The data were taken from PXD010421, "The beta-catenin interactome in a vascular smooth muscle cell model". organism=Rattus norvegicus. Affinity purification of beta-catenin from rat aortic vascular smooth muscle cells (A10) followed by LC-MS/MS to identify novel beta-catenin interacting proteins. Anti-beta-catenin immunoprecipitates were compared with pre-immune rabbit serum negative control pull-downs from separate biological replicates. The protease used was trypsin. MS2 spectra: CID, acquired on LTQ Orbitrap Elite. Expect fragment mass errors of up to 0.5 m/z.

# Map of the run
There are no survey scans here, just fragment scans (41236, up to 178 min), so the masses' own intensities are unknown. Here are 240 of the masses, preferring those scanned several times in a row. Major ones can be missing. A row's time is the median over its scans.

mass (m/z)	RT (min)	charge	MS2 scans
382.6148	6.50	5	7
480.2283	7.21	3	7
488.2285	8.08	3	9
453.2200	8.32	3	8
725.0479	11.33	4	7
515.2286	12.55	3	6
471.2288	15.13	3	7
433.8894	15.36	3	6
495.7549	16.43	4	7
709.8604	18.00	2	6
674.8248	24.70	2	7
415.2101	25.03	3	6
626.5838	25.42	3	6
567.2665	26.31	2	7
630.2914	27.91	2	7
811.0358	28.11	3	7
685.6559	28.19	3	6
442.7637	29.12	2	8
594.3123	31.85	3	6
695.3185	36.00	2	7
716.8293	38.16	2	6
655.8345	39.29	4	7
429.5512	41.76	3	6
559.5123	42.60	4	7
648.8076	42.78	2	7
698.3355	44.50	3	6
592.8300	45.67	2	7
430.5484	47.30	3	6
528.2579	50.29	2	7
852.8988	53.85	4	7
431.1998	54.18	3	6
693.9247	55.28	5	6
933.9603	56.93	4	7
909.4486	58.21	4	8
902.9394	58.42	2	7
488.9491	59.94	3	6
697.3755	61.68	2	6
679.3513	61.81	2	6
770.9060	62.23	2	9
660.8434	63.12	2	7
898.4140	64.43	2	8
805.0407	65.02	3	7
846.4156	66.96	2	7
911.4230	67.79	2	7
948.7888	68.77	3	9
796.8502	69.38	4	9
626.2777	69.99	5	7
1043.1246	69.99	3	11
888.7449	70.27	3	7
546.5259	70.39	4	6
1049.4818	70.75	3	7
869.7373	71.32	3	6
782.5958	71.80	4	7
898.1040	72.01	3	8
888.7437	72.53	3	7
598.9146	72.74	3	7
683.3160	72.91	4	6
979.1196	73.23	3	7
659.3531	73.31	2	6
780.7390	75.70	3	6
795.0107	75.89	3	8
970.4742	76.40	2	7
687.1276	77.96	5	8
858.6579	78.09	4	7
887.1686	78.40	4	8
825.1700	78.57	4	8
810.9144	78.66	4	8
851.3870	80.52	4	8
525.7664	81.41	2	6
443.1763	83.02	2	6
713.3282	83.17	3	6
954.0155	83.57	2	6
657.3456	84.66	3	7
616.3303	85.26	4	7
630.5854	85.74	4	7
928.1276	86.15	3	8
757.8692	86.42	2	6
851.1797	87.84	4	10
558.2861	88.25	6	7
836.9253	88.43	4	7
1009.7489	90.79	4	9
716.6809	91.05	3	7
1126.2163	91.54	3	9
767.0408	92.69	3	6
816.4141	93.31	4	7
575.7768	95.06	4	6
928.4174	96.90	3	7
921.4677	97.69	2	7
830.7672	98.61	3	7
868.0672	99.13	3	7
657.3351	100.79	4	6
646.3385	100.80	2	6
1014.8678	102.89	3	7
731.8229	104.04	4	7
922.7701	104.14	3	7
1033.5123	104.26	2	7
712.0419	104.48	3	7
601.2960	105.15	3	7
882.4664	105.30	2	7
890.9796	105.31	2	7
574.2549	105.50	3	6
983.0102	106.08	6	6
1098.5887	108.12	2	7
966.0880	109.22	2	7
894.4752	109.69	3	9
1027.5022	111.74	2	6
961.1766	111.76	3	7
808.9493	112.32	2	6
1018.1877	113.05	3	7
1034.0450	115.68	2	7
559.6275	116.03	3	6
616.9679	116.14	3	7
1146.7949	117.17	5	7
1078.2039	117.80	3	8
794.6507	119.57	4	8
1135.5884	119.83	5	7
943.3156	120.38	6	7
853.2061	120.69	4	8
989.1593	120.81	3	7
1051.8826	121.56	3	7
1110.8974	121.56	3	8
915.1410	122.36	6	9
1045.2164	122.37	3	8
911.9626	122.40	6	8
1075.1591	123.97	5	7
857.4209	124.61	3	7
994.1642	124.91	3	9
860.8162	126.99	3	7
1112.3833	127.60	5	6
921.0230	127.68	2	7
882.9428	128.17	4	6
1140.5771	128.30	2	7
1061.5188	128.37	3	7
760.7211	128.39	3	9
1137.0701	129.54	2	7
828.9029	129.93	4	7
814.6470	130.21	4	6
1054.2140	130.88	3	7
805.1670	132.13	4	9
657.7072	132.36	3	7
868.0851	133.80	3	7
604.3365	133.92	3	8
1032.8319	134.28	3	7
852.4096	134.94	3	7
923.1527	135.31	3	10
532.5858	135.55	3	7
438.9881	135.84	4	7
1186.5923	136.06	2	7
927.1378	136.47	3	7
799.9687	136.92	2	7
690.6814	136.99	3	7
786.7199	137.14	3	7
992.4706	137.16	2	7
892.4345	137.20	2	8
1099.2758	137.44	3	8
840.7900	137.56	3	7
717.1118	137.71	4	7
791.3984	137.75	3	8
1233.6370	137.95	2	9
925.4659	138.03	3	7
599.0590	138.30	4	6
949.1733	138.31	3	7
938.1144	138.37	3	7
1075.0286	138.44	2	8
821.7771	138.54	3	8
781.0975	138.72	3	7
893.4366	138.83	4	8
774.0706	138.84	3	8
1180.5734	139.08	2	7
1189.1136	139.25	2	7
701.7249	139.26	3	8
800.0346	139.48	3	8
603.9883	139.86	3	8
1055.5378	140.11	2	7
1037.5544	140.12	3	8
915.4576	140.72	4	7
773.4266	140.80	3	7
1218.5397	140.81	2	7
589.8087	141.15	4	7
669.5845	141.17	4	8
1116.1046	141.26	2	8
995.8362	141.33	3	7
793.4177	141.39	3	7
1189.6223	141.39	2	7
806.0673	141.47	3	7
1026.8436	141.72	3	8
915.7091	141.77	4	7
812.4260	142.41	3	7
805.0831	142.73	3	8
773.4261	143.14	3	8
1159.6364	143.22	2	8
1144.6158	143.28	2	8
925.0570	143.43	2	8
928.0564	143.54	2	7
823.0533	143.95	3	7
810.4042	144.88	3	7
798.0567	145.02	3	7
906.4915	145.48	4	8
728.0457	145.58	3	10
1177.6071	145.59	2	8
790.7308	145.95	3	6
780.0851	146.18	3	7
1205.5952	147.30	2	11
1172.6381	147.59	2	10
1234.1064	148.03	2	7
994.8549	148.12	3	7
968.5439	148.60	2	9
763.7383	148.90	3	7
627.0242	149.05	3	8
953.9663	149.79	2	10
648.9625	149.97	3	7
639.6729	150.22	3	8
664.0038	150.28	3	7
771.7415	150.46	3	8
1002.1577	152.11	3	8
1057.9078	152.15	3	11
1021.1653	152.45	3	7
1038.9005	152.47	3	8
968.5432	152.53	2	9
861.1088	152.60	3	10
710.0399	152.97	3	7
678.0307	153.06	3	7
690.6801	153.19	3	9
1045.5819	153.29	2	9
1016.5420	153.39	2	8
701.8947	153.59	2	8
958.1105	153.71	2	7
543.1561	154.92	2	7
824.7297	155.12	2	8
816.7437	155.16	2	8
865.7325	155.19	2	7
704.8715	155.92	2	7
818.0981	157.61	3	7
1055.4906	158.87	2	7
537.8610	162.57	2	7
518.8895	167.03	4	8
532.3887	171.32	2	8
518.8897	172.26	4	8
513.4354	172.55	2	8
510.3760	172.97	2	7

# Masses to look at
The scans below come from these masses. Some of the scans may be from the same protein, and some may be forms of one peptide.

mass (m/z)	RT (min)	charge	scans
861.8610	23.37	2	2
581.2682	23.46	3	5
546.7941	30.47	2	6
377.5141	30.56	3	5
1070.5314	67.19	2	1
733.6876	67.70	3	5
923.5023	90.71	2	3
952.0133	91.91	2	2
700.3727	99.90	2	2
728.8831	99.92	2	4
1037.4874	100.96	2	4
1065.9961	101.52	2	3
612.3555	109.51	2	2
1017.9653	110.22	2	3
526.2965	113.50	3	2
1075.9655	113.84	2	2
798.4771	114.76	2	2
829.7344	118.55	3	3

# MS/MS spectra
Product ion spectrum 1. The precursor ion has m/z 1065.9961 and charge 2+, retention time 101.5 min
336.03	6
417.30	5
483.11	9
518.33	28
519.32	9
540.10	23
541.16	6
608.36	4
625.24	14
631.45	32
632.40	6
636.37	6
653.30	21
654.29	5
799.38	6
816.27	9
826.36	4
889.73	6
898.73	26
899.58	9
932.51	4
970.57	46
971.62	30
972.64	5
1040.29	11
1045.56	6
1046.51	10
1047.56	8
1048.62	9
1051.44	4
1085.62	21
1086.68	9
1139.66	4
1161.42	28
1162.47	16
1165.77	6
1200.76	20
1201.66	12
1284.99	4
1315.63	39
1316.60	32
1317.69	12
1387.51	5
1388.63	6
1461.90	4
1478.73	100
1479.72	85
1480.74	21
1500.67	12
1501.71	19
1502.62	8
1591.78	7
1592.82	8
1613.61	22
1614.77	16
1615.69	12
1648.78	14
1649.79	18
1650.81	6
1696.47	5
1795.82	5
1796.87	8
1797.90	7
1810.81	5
Annotated peaks: 336.03 [b2], 417.30 [y3], 483.11 [b3], 518.33 [y4], 519.32 [y4 13C], 540.10 [b4], 541.16 [b4 13C], 625.24 [a5], 631.45 [y5], 632.40 [y5 13C], 636.37 [b5-NH3], 653.30 [b5], 654.29 [b5 13C], 799.38 [b6-NH3], 816.27 [b6], 898.73 [y15++], 970.57 [y8], 971.62 [y8 13C], 1046.51 [b8], 1047.56 [b8 13C], 1085.62 [y9], 1086.68 [y9 13C], 1161.42 [b9], 1162.47 [b9 13C], 1200.76 [y10], 1201.66 [y10 13C], 1315.63 [y11], 1316.60 [y11 13C], 1387.51 [b11], 1478.73 [y12], 1479.72 [y12 13C], 1500.67 [b12], 1591.78 [y13], 1592.82 [y13 13C], 1613.61 [b13], 1614.77 [b13 13C], 1648.78 [y14], 1795.82 [y15], 1810.81 [b15-NH3]
Top candidate: (+57.02)-YDFGIYDDDPEIITLER - 70% / none of these - 30%

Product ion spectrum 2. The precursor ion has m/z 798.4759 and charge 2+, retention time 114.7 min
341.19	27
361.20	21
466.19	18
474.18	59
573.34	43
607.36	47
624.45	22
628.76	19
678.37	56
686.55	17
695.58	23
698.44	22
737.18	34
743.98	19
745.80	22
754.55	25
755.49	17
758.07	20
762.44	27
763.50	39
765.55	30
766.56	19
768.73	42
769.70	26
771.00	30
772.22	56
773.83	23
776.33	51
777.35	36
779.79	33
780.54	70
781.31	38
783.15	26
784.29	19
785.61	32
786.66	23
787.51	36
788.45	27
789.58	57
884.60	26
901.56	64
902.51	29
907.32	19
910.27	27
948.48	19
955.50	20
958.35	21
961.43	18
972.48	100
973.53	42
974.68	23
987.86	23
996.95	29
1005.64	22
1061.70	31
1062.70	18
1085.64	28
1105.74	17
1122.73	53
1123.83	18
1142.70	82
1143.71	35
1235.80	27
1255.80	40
Annotated peaks: 341.19 [b3], 361.20 [y3], 474.18 [y4], 573.34 [y5], 624.45 [b6], 686.55 [y6], 695.58 [b7], 787.51 [y7], 789.58 [precursor-H2O++], 901.56 [y8], 902.51 [y8 13C], 972.48 [y9], 973.53 [y9 13C], 1005.64 [b10-H2O], 1085.64 [y10], 1105.74 [b11-NH3], 1122.73 [b11], 1123.83 [b11 13C], 1142.70 [y11], 1143.71 [y11 13C], 1235.80 [b12], 1255.80 [y12]
Top candidate: (+57.02)-LGLLGLANTLVIEGR - 40% / none of these - 60%

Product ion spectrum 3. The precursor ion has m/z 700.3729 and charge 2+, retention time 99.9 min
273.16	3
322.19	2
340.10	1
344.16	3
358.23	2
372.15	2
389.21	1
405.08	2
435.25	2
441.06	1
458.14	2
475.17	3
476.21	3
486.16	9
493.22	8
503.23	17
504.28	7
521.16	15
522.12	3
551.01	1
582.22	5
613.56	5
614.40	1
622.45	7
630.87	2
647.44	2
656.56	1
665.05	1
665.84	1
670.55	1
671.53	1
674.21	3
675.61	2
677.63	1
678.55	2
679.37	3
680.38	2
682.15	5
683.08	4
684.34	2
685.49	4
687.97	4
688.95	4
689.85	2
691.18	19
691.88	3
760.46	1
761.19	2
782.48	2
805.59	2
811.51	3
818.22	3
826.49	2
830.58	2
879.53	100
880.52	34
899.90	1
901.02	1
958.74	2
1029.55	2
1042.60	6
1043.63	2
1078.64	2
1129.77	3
Annotated peaks: 435.25 [y3], 493.22 [a5], 503.23 [b5-H2O], 521.16 [b5], 522.12 [b5 13C], 582.22 [y4], 622.45 [y10++], 691.18 [precursor-H2O++], 818.22 [b8], 879.53 [y7], 880.52 [y7 13C], 1042.60 [y8], 1043.63 [y8 13C], 1078.64 [b10]
Top candidate: GVNSYPSLFIFR - 99%

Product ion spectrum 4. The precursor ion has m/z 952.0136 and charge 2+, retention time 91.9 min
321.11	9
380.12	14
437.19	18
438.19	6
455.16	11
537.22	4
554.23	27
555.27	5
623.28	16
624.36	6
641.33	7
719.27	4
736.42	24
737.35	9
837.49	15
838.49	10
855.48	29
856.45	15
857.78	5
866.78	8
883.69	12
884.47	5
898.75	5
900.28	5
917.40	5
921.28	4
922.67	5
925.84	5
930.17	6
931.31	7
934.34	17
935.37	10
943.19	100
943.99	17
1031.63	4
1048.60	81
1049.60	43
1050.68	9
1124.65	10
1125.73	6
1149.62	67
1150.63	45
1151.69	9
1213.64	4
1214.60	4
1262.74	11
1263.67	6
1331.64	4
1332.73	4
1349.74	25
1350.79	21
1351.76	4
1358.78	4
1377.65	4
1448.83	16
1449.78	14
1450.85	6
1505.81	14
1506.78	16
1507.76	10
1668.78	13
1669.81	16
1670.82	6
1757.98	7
Annotated peaks: 437.19 [b4-H2O], 455.16 [b4], 537.22 [b5-NH3], 554.23 [b5], 555.27 [b5 13C], 623.28 [b6-H2O], 641.33 [b6], 736.42 [b7-H2O], 837.49 [b8-H2O], 838.49 [b8-H2O 13C], 855.48 [b8], 856.45 [b8 13C], 866.78 [y16++], 943.19 [precursor-H2O++], 1031.63 [y9-NH3], 1048.60 [y9], 1049.60 [y9 13C], 1149.62 [y10], 1150.63 [y10 13C], 1262.74 [y11], 1263.67 [y11 13C], 1331.64 [y12-H2O], 1332.73 [y12-NH3], 1349.74 [y12], 1350.79 [y12 13C], 1448.83 [y13], 1449.78 [y13 13C]
Top candidate: (+57.02)-NPSVVSLTPTTFNELVK - 30% / none of these - 70%

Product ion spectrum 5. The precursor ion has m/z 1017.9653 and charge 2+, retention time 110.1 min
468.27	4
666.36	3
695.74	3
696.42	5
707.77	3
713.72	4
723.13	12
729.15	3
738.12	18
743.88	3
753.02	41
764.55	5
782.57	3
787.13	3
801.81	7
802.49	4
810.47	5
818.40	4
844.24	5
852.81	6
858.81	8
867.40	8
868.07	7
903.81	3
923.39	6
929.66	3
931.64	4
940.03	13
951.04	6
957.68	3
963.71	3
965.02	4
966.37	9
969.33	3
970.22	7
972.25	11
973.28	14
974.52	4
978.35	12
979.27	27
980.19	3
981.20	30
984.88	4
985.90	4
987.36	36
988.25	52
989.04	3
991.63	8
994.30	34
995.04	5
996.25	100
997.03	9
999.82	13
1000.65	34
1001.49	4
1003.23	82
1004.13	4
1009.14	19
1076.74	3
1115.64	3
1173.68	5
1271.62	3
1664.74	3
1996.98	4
Annotated peaks: no ion series assigned
Top candidate: no reliable match

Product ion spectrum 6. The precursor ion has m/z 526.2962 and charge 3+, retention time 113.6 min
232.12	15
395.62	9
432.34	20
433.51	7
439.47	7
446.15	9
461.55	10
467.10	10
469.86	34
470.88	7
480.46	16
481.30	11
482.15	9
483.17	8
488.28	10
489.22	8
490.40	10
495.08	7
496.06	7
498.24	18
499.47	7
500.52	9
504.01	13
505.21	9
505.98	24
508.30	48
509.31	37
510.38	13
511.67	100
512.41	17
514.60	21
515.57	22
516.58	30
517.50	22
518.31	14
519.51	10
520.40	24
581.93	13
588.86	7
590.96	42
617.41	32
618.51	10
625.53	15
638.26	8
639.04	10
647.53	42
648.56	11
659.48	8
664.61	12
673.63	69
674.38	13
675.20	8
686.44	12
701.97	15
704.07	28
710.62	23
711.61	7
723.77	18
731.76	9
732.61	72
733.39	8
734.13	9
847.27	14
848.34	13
Annotated peaks: 232.12 [y2], 495.08 [y4-NH3], 505.98 [y9++], 520.40 [precursor-H2O+++], 590.96 [y11++], 647.53 [y12++], 673.63 [b13++], 701.97 [b14++], 704.07 [y13++], 732.61 [y14++]
Top candidate: LGLLGLANTLVIEGR + a calcium ion in place of two protons (+37.947 Da) (site open) - 90%

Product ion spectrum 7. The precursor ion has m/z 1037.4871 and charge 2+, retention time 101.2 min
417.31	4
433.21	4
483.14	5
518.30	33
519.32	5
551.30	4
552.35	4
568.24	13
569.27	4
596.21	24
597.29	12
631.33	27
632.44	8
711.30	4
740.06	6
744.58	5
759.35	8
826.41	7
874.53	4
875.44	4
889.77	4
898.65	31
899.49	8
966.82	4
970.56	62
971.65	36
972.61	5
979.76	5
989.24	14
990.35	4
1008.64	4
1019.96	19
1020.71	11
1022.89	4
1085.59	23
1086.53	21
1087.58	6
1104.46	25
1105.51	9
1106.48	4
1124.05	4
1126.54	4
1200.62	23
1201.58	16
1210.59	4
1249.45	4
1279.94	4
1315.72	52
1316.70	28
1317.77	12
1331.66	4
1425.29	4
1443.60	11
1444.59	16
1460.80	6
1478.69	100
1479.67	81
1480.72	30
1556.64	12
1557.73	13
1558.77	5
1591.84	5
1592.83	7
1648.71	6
Annotated peaks: 417.31 [y3], 483.14 [b4], 518.30 [y4], 519.32 [y4 13C], 568.24 [a5], 596.21 [b5], 597.29 [b5 13C], 631.33 [y5], 632.44 [y5 13C], 740.06 [y12++], 744.58 [y6], 759.35 [b6], 898.65 [y15++], 970.56 [y8], 971.65 [y8 13C], 1085.59 [y9], 1104.46 [b9], 1105.51 [b9 13C], 1200.62 [y10], 1201.58 [y10 13C], 1315.72 [y11], 1316.70 [y11 13C], 1443.60 [b12], 1460.80 [y12-H2O], 1478.69 [y12], 1479.67 [y12 13C], 1556.64 [b13], 1557.73 [b13 13C], 1591.84 [y13], 1648.71 [y14]
Top candidate: YDFGIYDDDPEIITLER - 99%

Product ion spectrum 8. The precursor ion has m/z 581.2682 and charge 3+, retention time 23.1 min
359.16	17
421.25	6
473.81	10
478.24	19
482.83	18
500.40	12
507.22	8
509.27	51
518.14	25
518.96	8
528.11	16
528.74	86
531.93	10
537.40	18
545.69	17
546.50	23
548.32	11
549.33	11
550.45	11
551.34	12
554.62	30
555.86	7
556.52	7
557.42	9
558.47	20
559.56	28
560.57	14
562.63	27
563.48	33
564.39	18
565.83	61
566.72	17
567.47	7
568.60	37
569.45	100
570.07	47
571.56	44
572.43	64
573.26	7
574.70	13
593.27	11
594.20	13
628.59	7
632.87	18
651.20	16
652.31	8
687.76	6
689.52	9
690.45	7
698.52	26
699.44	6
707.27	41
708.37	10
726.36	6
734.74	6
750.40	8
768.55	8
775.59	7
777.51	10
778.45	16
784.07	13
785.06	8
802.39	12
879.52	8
Annotated peaks: 421.25 [y3], 478.24 [y4], 482.83 [b9++], 509.27 [b10-H2O++], 518.14 [b10++], 546.50 [y10++], 593.27 [y5], 632.87 [b12++], 651.20 [b6], 652.31 [b6 13C], 707.27 [y6], 708.37 [y6 13C], 734.74 [b14++], 778.45 [y7], 879.52 [y8]
Top candidate: (+57.02)-HTGPNSPDTANDGFVR - 50% / HTGPNSPD(+57.02)TANDGFVR - 10% / H(+57.02)TGPNSPDTANDGFVR - 10% / none of these - 30%

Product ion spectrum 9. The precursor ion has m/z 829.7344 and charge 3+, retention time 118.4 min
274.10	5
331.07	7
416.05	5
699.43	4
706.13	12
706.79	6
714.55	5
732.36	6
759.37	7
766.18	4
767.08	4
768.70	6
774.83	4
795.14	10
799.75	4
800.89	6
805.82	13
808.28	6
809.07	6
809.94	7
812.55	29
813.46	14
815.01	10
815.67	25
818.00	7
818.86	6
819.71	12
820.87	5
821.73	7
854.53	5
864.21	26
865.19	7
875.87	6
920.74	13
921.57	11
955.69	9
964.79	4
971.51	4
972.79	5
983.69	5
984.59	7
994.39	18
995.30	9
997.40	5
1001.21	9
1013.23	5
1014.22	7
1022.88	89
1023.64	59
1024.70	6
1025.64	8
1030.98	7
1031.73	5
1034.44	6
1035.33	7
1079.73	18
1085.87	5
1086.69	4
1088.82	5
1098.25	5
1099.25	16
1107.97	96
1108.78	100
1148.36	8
Annotated peaks: no ion series assigned
Top candidate: no reliable match

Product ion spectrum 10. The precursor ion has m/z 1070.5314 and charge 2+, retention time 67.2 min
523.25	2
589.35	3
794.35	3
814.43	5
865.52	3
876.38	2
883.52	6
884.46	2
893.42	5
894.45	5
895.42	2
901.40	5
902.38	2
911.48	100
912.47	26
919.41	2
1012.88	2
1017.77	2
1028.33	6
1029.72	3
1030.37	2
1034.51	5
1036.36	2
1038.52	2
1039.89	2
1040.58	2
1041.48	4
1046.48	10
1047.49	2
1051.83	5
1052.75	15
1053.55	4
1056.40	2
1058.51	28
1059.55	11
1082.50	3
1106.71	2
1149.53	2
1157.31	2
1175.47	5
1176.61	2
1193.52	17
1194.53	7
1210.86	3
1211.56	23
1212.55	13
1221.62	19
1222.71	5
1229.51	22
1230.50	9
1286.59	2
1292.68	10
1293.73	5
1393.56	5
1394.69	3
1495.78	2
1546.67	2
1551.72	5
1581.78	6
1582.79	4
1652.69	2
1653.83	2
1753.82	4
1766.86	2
Annotated peaks: 589.35 [y5], 814.43 [y8], 893.42 [y9-H2O], 901.40 [b10-H2O], 911.48 [y9], 912.47 [y9 13C], 919.41 [b10], 1040.58 [y10-H2O], 1041.48 [y10-NH3], 1058.51 [y10], 1059.55 [y10 13C], 1082.50 [b11], 1211.56 [b12-H2O], 1212.55 [b12-H2O 13C], 1221.62 [y11], 1222.71 [y11 13C], 1229.51 [b12], 1230.50 [b12 13C], 1292.68 [y12], 1293.73 [y12 13C], 1393.56 [y13], 1394.69 [y13 13C], 1551.72 [b16], 1581.78 [y15], 1582.79 [y15 13C], 1753.82 [y17]
Top candidate: SLDATASTTAYFPPGATLNNK - 99%

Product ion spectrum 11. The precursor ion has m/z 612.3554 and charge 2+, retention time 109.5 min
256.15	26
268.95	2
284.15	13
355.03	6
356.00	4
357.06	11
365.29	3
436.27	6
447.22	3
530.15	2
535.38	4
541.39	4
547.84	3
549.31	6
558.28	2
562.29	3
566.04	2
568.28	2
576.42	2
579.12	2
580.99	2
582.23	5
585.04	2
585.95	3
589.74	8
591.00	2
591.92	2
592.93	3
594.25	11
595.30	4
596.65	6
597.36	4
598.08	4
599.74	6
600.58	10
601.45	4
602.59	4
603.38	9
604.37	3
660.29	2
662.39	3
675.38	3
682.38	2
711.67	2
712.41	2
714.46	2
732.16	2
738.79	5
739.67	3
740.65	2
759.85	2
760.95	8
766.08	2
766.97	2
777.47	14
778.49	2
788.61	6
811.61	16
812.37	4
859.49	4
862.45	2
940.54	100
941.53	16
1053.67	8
Annotated peaks: 256.15 [a2], 284.15 [b2], 365.29 [y3], 436.27 [y4], 447.22 [b3], 549.31 [y5], 562.29 [b4], 603.38 [precursor-H2O++], 662.39 [y6], 675.38 [b5], 777.47 [y7], 778.49 [y7 13C], 788.61 [b6], 859.49 [b7], 940.54 [y8], 941.53 [y8 13C], 1053.67 [y9]
Top candidate: (+57.02)-ILYDILAFAK - 85% / none of these - 15%

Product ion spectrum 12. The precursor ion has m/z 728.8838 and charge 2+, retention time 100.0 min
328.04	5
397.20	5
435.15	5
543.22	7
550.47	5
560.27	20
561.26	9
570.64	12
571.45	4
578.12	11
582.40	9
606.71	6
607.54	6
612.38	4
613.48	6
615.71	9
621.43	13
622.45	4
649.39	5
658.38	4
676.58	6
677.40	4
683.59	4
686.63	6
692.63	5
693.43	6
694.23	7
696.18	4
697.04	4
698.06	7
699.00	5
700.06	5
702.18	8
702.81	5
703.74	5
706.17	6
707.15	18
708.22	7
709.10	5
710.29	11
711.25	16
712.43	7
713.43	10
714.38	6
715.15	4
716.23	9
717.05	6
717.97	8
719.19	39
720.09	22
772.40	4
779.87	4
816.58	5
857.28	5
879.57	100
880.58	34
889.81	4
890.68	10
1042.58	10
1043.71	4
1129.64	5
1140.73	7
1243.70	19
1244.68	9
Relative to scan 3, this peptide measures about 57.02 Da heavier. Shared peaks include scan 3's y4, y7 and y8. Moved by the same mass: scan 3's b5 to 578.12.
Annotated peaks: 397.20 [b4-H2O], 560.27 [b5-H2O], 578.12 [b5], 582.40 [y4], 658.38 [b6-NH3], 879.57 [y7], 880.58 [y7 13C], 1042.58 [y8], 1043.71 [y8 13C], 1129.64 [y9], 1243.70 [y10], 1244.68 [y10 13C]
Top candidate: (+57.02)-GVNSYPSLFIFR - 65% / none of these - 35%

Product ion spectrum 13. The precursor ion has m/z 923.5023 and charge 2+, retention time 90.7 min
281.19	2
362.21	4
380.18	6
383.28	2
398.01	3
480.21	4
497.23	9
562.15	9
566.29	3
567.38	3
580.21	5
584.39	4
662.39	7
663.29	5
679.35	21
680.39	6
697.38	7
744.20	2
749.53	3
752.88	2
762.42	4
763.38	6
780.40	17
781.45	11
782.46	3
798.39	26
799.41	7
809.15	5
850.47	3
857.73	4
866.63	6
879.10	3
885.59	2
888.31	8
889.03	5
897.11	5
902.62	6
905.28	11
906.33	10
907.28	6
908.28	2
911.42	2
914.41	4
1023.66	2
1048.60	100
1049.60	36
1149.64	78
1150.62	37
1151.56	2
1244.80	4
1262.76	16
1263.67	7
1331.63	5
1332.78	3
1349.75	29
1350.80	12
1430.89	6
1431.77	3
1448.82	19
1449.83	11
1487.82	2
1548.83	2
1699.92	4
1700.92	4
Annotated peaks: 281.19 [b3-H2O], 380.18 [b4-H2O], 480.21 [b5-NH3], 497.23 [b5], 566.29 [b6-H2O], 679.35 [b7-H2O], 697.38 [b7], 749.53 [y6], 780.40 [b8-H2O], 798.39 [b8], 799.41 [b8 13C], 850.47 [y7], 866.63 [y16++], 1048.60 [y9], 1049.60 [y9 13C], 1149.64 [y10], 1150.62 [y10 13C], 1262.76 [y11], 1263.67 [y11 13C], 1349.75 [y12], 1350.80 [y12 13C], 1430.89 [y13-H2O], 1448.82 [y13], 1449.83 [y13 13C], 1487.82 [b14], 1699.92 [b16], 1700.92 [b16 13C]
Top candidate: NPSVVSLTPTTFNELVK - 99%

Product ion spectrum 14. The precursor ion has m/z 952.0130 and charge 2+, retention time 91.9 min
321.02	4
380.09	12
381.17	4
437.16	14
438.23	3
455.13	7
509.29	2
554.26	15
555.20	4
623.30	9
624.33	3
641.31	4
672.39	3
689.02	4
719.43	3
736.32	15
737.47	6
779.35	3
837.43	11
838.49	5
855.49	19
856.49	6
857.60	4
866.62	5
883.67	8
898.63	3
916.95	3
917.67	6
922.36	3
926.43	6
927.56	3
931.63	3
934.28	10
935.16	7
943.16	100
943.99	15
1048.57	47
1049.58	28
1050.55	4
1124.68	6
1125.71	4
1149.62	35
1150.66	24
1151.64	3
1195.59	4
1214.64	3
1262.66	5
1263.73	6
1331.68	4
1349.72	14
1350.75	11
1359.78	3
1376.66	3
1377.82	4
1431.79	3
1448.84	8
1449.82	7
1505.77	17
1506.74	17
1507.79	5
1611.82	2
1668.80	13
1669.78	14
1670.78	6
Annotated peaks: 437.16 [b4-H2O], 455.13 [b4], 554.26 [b5], 555.20 [b5 13C], 623.30 [b6-H2O], 641.31 [b6], 736.32 [b7-H2O], 837.43 [b8-H2O], 855.49 [b8], 856.49 [b8 13C], 866.62 [y16++], 943.16 [precursor-H2O++], 1048.57 [y9], 1049.58 [y9 13C], 1149.62 [y10], 1150.66 [y10 13C], 1262.66 [y11], 1331.68 [y12-H2O], 1349.72 [y12], 1350.75 [y12 13C], 1431.79 [y13-NH3], 1448.84 [y13], 1449.82 [y13 13C]
Top candidate: (+57.02)-NPSVVSLTPTTFNELVK - 40% / none of these - 60%

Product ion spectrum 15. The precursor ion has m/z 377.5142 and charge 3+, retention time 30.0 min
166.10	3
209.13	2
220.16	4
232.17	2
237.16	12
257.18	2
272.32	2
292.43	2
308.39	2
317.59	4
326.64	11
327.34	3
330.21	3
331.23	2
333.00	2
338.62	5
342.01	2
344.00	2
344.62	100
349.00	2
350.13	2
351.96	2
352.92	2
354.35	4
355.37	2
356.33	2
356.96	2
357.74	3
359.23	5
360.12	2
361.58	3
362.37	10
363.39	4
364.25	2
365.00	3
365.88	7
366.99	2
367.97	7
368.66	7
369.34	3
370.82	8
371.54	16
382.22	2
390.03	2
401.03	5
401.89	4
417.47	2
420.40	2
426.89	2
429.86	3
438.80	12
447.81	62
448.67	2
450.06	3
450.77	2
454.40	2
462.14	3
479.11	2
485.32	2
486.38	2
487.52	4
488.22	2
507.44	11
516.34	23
Annotated peaks: 232.17 [y2], 237.16 [b2], 326.64 [y6++], 344.62 [y9+++], 350.13 [b3], 371.54 [precursor-H2O+++], 438.80 [y8-H2O++], 447.81 [y8++], 507.44 [y9-H2O++], 516.34 [y9++]
Top candidate: VHIEIGPDGR and a calcium ion in place of two protons (+37.947 Da), position not fixed by the fragments - 80% / none of these - 20%

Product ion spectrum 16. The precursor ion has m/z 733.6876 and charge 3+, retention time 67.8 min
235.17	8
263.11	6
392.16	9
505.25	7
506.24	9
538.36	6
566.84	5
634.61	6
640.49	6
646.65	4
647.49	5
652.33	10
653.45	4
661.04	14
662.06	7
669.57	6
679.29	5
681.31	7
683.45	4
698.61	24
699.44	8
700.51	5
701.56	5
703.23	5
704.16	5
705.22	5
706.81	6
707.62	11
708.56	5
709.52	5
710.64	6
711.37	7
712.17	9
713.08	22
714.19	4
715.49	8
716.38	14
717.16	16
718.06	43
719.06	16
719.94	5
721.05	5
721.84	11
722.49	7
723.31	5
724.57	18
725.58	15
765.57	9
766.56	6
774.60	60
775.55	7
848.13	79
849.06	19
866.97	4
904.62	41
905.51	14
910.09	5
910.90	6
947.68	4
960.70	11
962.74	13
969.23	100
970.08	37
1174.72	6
Annotated peaks: 235.17 [a2], 263.11 [b2], 392.16 [b3], 505.25 [b4], 566.84 [y11++], 652.33 [b5], 653.45 [b5 13C], 661.04 [y13++], 718.06 [y14++], 765.57 [b6 or y15-H2O++], 774.60 [y15++], 848.13 [y16++], 904.62 [y17++], 969.23 [y18++]
Top candidate: YVELFLNSTAGASGGAYEH(+57.02)R - 25% / YVELFLNSTAGASGGAYE(+57.02)HR - 10% / none of these - 65%

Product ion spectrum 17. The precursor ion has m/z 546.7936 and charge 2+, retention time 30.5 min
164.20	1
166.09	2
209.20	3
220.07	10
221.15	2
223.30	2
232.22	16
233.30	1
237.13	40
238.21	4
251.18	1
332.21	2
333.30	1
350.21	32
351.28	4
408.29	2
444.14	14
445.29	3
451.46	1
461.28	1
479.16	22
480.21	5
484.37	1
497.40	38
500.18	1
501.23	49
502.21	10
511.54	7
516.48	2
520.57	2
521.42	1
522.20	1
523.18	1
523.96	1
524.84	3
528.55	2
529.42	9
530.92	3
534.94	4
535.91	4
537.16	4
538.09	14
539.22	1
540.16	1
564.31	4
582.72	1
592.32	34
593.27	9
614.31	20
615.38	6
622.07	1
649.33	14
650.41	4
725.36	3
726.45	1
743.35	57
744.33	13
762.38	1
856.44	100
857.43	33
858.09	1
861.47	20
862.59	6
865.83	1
Annotated peaks: 209.20 [a2], 220.07 [b2-NH3], 232.22 [y2], 237.13 [b2], 350.21 [b3], 351.28 [b3 13C], 444.14 [y4], 445.29 [y4 13C], 479.16 [b4], 480.21 [b4 13C], 497.40 [y9++], 501.23 [y5], 502.21 [y5 13C], 538.09 [precursor-H2O++], 564.31 [a5], 592.32 [b5], 593.27 [b5 13C], 614.31 [y6], 615.38 [y6 13C], 649.33 [b6], 650.41 [b6 13C], 725.36 [y7-H2O], 726.45 [y7-H2O 13C], 743.35 [y7], 744.33 [y7 13C], 856.44 [y8], 857.43 [y8 13C], 861.47 [b8], 862.59 [b8 13C]
Top candidate: VHIEIGPDGR - 99%

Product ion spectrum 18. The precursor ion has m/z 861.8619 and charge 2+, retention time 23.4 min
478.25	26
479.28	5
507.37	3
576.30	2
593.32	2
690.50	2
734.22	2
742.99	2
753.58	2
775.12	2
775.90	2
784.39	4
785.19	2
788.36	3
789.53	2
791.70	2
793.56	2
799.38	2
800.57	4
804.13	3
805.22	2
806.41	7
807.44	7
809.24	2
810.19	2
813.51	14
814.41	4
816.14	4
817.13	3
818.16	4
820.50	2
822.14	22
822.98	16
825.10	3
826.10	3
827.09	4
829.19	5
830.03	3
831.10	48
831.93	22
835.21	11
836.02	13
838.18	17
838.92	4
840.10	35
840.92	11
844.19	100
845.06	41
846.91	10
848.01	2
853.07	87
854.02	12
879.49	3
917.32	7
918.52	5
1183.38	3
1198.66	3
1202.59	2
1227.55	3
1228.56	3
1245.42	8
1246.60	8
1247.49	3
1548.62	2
Annotated peaks: 478.25 [y4], 507.37 [b5], 593.32 [y5], 742.99 [y14++], 844.19 [b8], 845.06 [b8 13C], 853.07 [precursor-H2O++], 879.49 [y8], 917.32 [a9], 1227.55 [b12-H2O], 1228.56 [b12-H2O 13C], 1245.42 [b12], 1246.60 [b12 13C], 1548.62 [b15]
Top candidate: HTGPNSPDTANDGFVR with a calcium ion in place of two protons (+37.947 Da) (unlocalised) - 40% / none of these - 60%

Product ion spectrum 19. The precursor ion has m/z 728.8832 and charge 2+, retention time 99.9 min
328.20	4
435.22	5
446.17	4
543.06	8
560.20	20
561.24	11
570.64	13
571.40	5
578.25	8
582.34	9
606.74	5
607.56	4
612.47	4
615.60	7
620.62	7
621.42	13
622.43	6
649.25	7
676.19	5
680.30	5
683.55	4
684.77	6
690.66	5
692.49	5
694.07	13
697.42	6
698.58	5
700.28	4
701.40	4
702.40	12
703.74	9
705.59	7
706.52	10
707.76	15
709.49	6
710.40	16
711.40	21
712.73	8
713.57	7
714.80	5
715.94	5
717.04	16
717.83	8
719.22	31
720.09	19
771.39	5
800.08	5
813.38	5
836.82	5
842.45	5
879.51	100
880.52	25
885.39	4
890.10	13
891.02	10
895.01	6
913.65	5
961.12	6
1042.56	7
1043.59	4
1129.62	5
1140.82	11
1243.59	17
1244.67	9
Compared with scan 3, the neutral mass is about 57.02 Da heavier. Shared peaks include scan 3's y3, y4, y7 and y8. Shifted by that mass: that scan's b5 to 578.25.
Annotated peaks: 328.20 [b3], 435.22 [y3], 560.20 [b5-H2O], 578.25 [b5], 582.34 [y4], 879.51 [y7], 880.52 [y7 13C], 1042.56 [y8], 1043.59 [y8 13C], 1129.62 [y9], 1243.59 [y10], 1244.67 [y10 13C]
Top candidate: (+57.02)-GVNSYPSLFIFR - 60% / none of these - 40%

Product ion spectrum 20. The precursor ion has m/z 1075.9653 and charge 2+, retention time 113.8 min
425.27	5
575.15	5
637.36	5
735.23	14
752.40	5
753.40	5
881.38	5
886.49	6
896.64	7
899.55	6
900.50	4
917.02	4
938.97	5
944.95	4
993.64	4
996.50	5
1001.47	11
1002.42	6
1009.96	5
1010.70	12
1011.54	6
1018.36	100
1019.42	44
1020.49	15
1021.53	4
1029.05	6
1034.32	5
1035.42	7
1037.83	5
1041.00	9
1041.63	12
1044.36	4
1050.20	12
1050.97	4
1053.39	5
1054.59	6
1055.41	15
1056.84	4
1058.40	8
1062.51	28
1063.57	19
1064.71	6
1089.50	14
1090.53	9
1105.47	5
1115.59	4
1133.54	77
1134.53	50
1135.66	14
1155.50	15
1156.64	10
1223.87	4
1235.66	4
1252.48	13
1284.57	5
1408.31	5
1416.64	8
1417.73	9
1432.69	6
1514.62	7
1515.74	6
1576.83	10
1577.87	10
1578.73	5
Annotated peaks: 425.27 [b3], 575.15 [y5], 637.36 [b5], 735.23 [y6], 752.40 [b6], 881.38 [b7-H2O], 899.55 [b7], 900.50 [b7 13C], 1018.36 [y8], 1019.42 [y8 13C], 1062.51 [b8], 1063.57 [b8 13C], 1089.50 [y9], 1090.53 [y9 13C], 1115.59 [b9-H2O], 1133.54 [b9], 1134.53 [b9 13C], 1252.48 [y10], 1416.64 [b11], 1514.62 [y12], 1515.74 [y12 13C], 1576.83 [b12], 1577.87 [b12 13C]
Top candidate: THWVIDFYAPWC(+57.02)GPC(+57.02)QN - 99%

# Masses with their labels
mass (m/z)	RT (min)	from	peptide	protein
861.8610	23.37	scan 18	HTGPNSPDTANDGFVR plus a calcium ion in place of two protons (+37.947 Da), site not determined (only a guess)	Hnrnph1 (or a close relative), if the peptide is right
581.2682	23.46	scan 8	(+57.02)-HTGPNSPDTANDGFVR (uncertain)	Hnrnph1 (or a close relative), if the peptide is right
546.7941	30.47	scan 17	VHIEIGPDGR	a variant or close relative of Hnrnph1
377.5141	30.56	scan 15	VHIEIGPDGR with a calcium ion in place of two protons (+37.947 Da); the site is not settled (uncertain)	a variant or close relative of Hnrnph1, if the peptide is right
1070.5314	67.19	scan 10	SLDATASTTAYFPPGATLNNK	Dnajc10
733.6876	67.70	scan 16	YVELFLNSTAGASGGAYEH(+57.02)R (only a guess)	Hnrnph1, if the peptide is right
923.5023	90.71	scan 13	NPSVVSLTPTTFNELVK	Dnajc10
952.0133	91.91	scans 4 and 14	(+57.02)-NPSVVSLTPTTFNELVK (only a guess)	Dnajc10, if the peptide is right
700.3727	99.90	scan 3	GVNSYPSLFIFR	Dnajc10
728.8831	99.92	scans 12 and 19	(+57.02)-GVNSYPSLFIFR (uncertain)	Dnajc10, if the peptide is right
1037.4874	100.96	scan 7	YDFGIYDDDPEIITLER	Dnajc10
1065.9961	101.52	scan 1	(+57.02)-YDFGIYDDDPEIITLER (uncertain)	Dnajc10, if the peptide is right
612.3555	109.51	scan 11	(+57.02)-ILYDILAFAK	Dnajc10
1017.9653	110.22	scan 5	unknown	-
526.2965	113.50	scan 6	LGLLGLANTLVIEGR + a calcium ion in place of two protons (+37.947 Da) (site open)	Hsd17b4
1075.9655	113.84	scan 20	THWVIDFYAPWC(+57.02)GPC(+57.02)QN	Dnajc10
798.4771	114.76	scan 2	(+57.02)-LGLLGLANTLVIEGR (only a guess)	Hsd17b4, if the peptide is right
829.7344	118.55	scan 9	unknown	-

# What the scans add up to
- Scans 3, 7, 10, 11, 13 and 20: 6 peptides of DnaJ homolog subfamily C member 10 (Dnajc10, Q498R3). These scans cover residues 120-136, 197-208, 303-323, 439-448, 555-571 and 689-705 of its 793 residues. Scans 1, 4, 12, 14 and 19 may belong here too.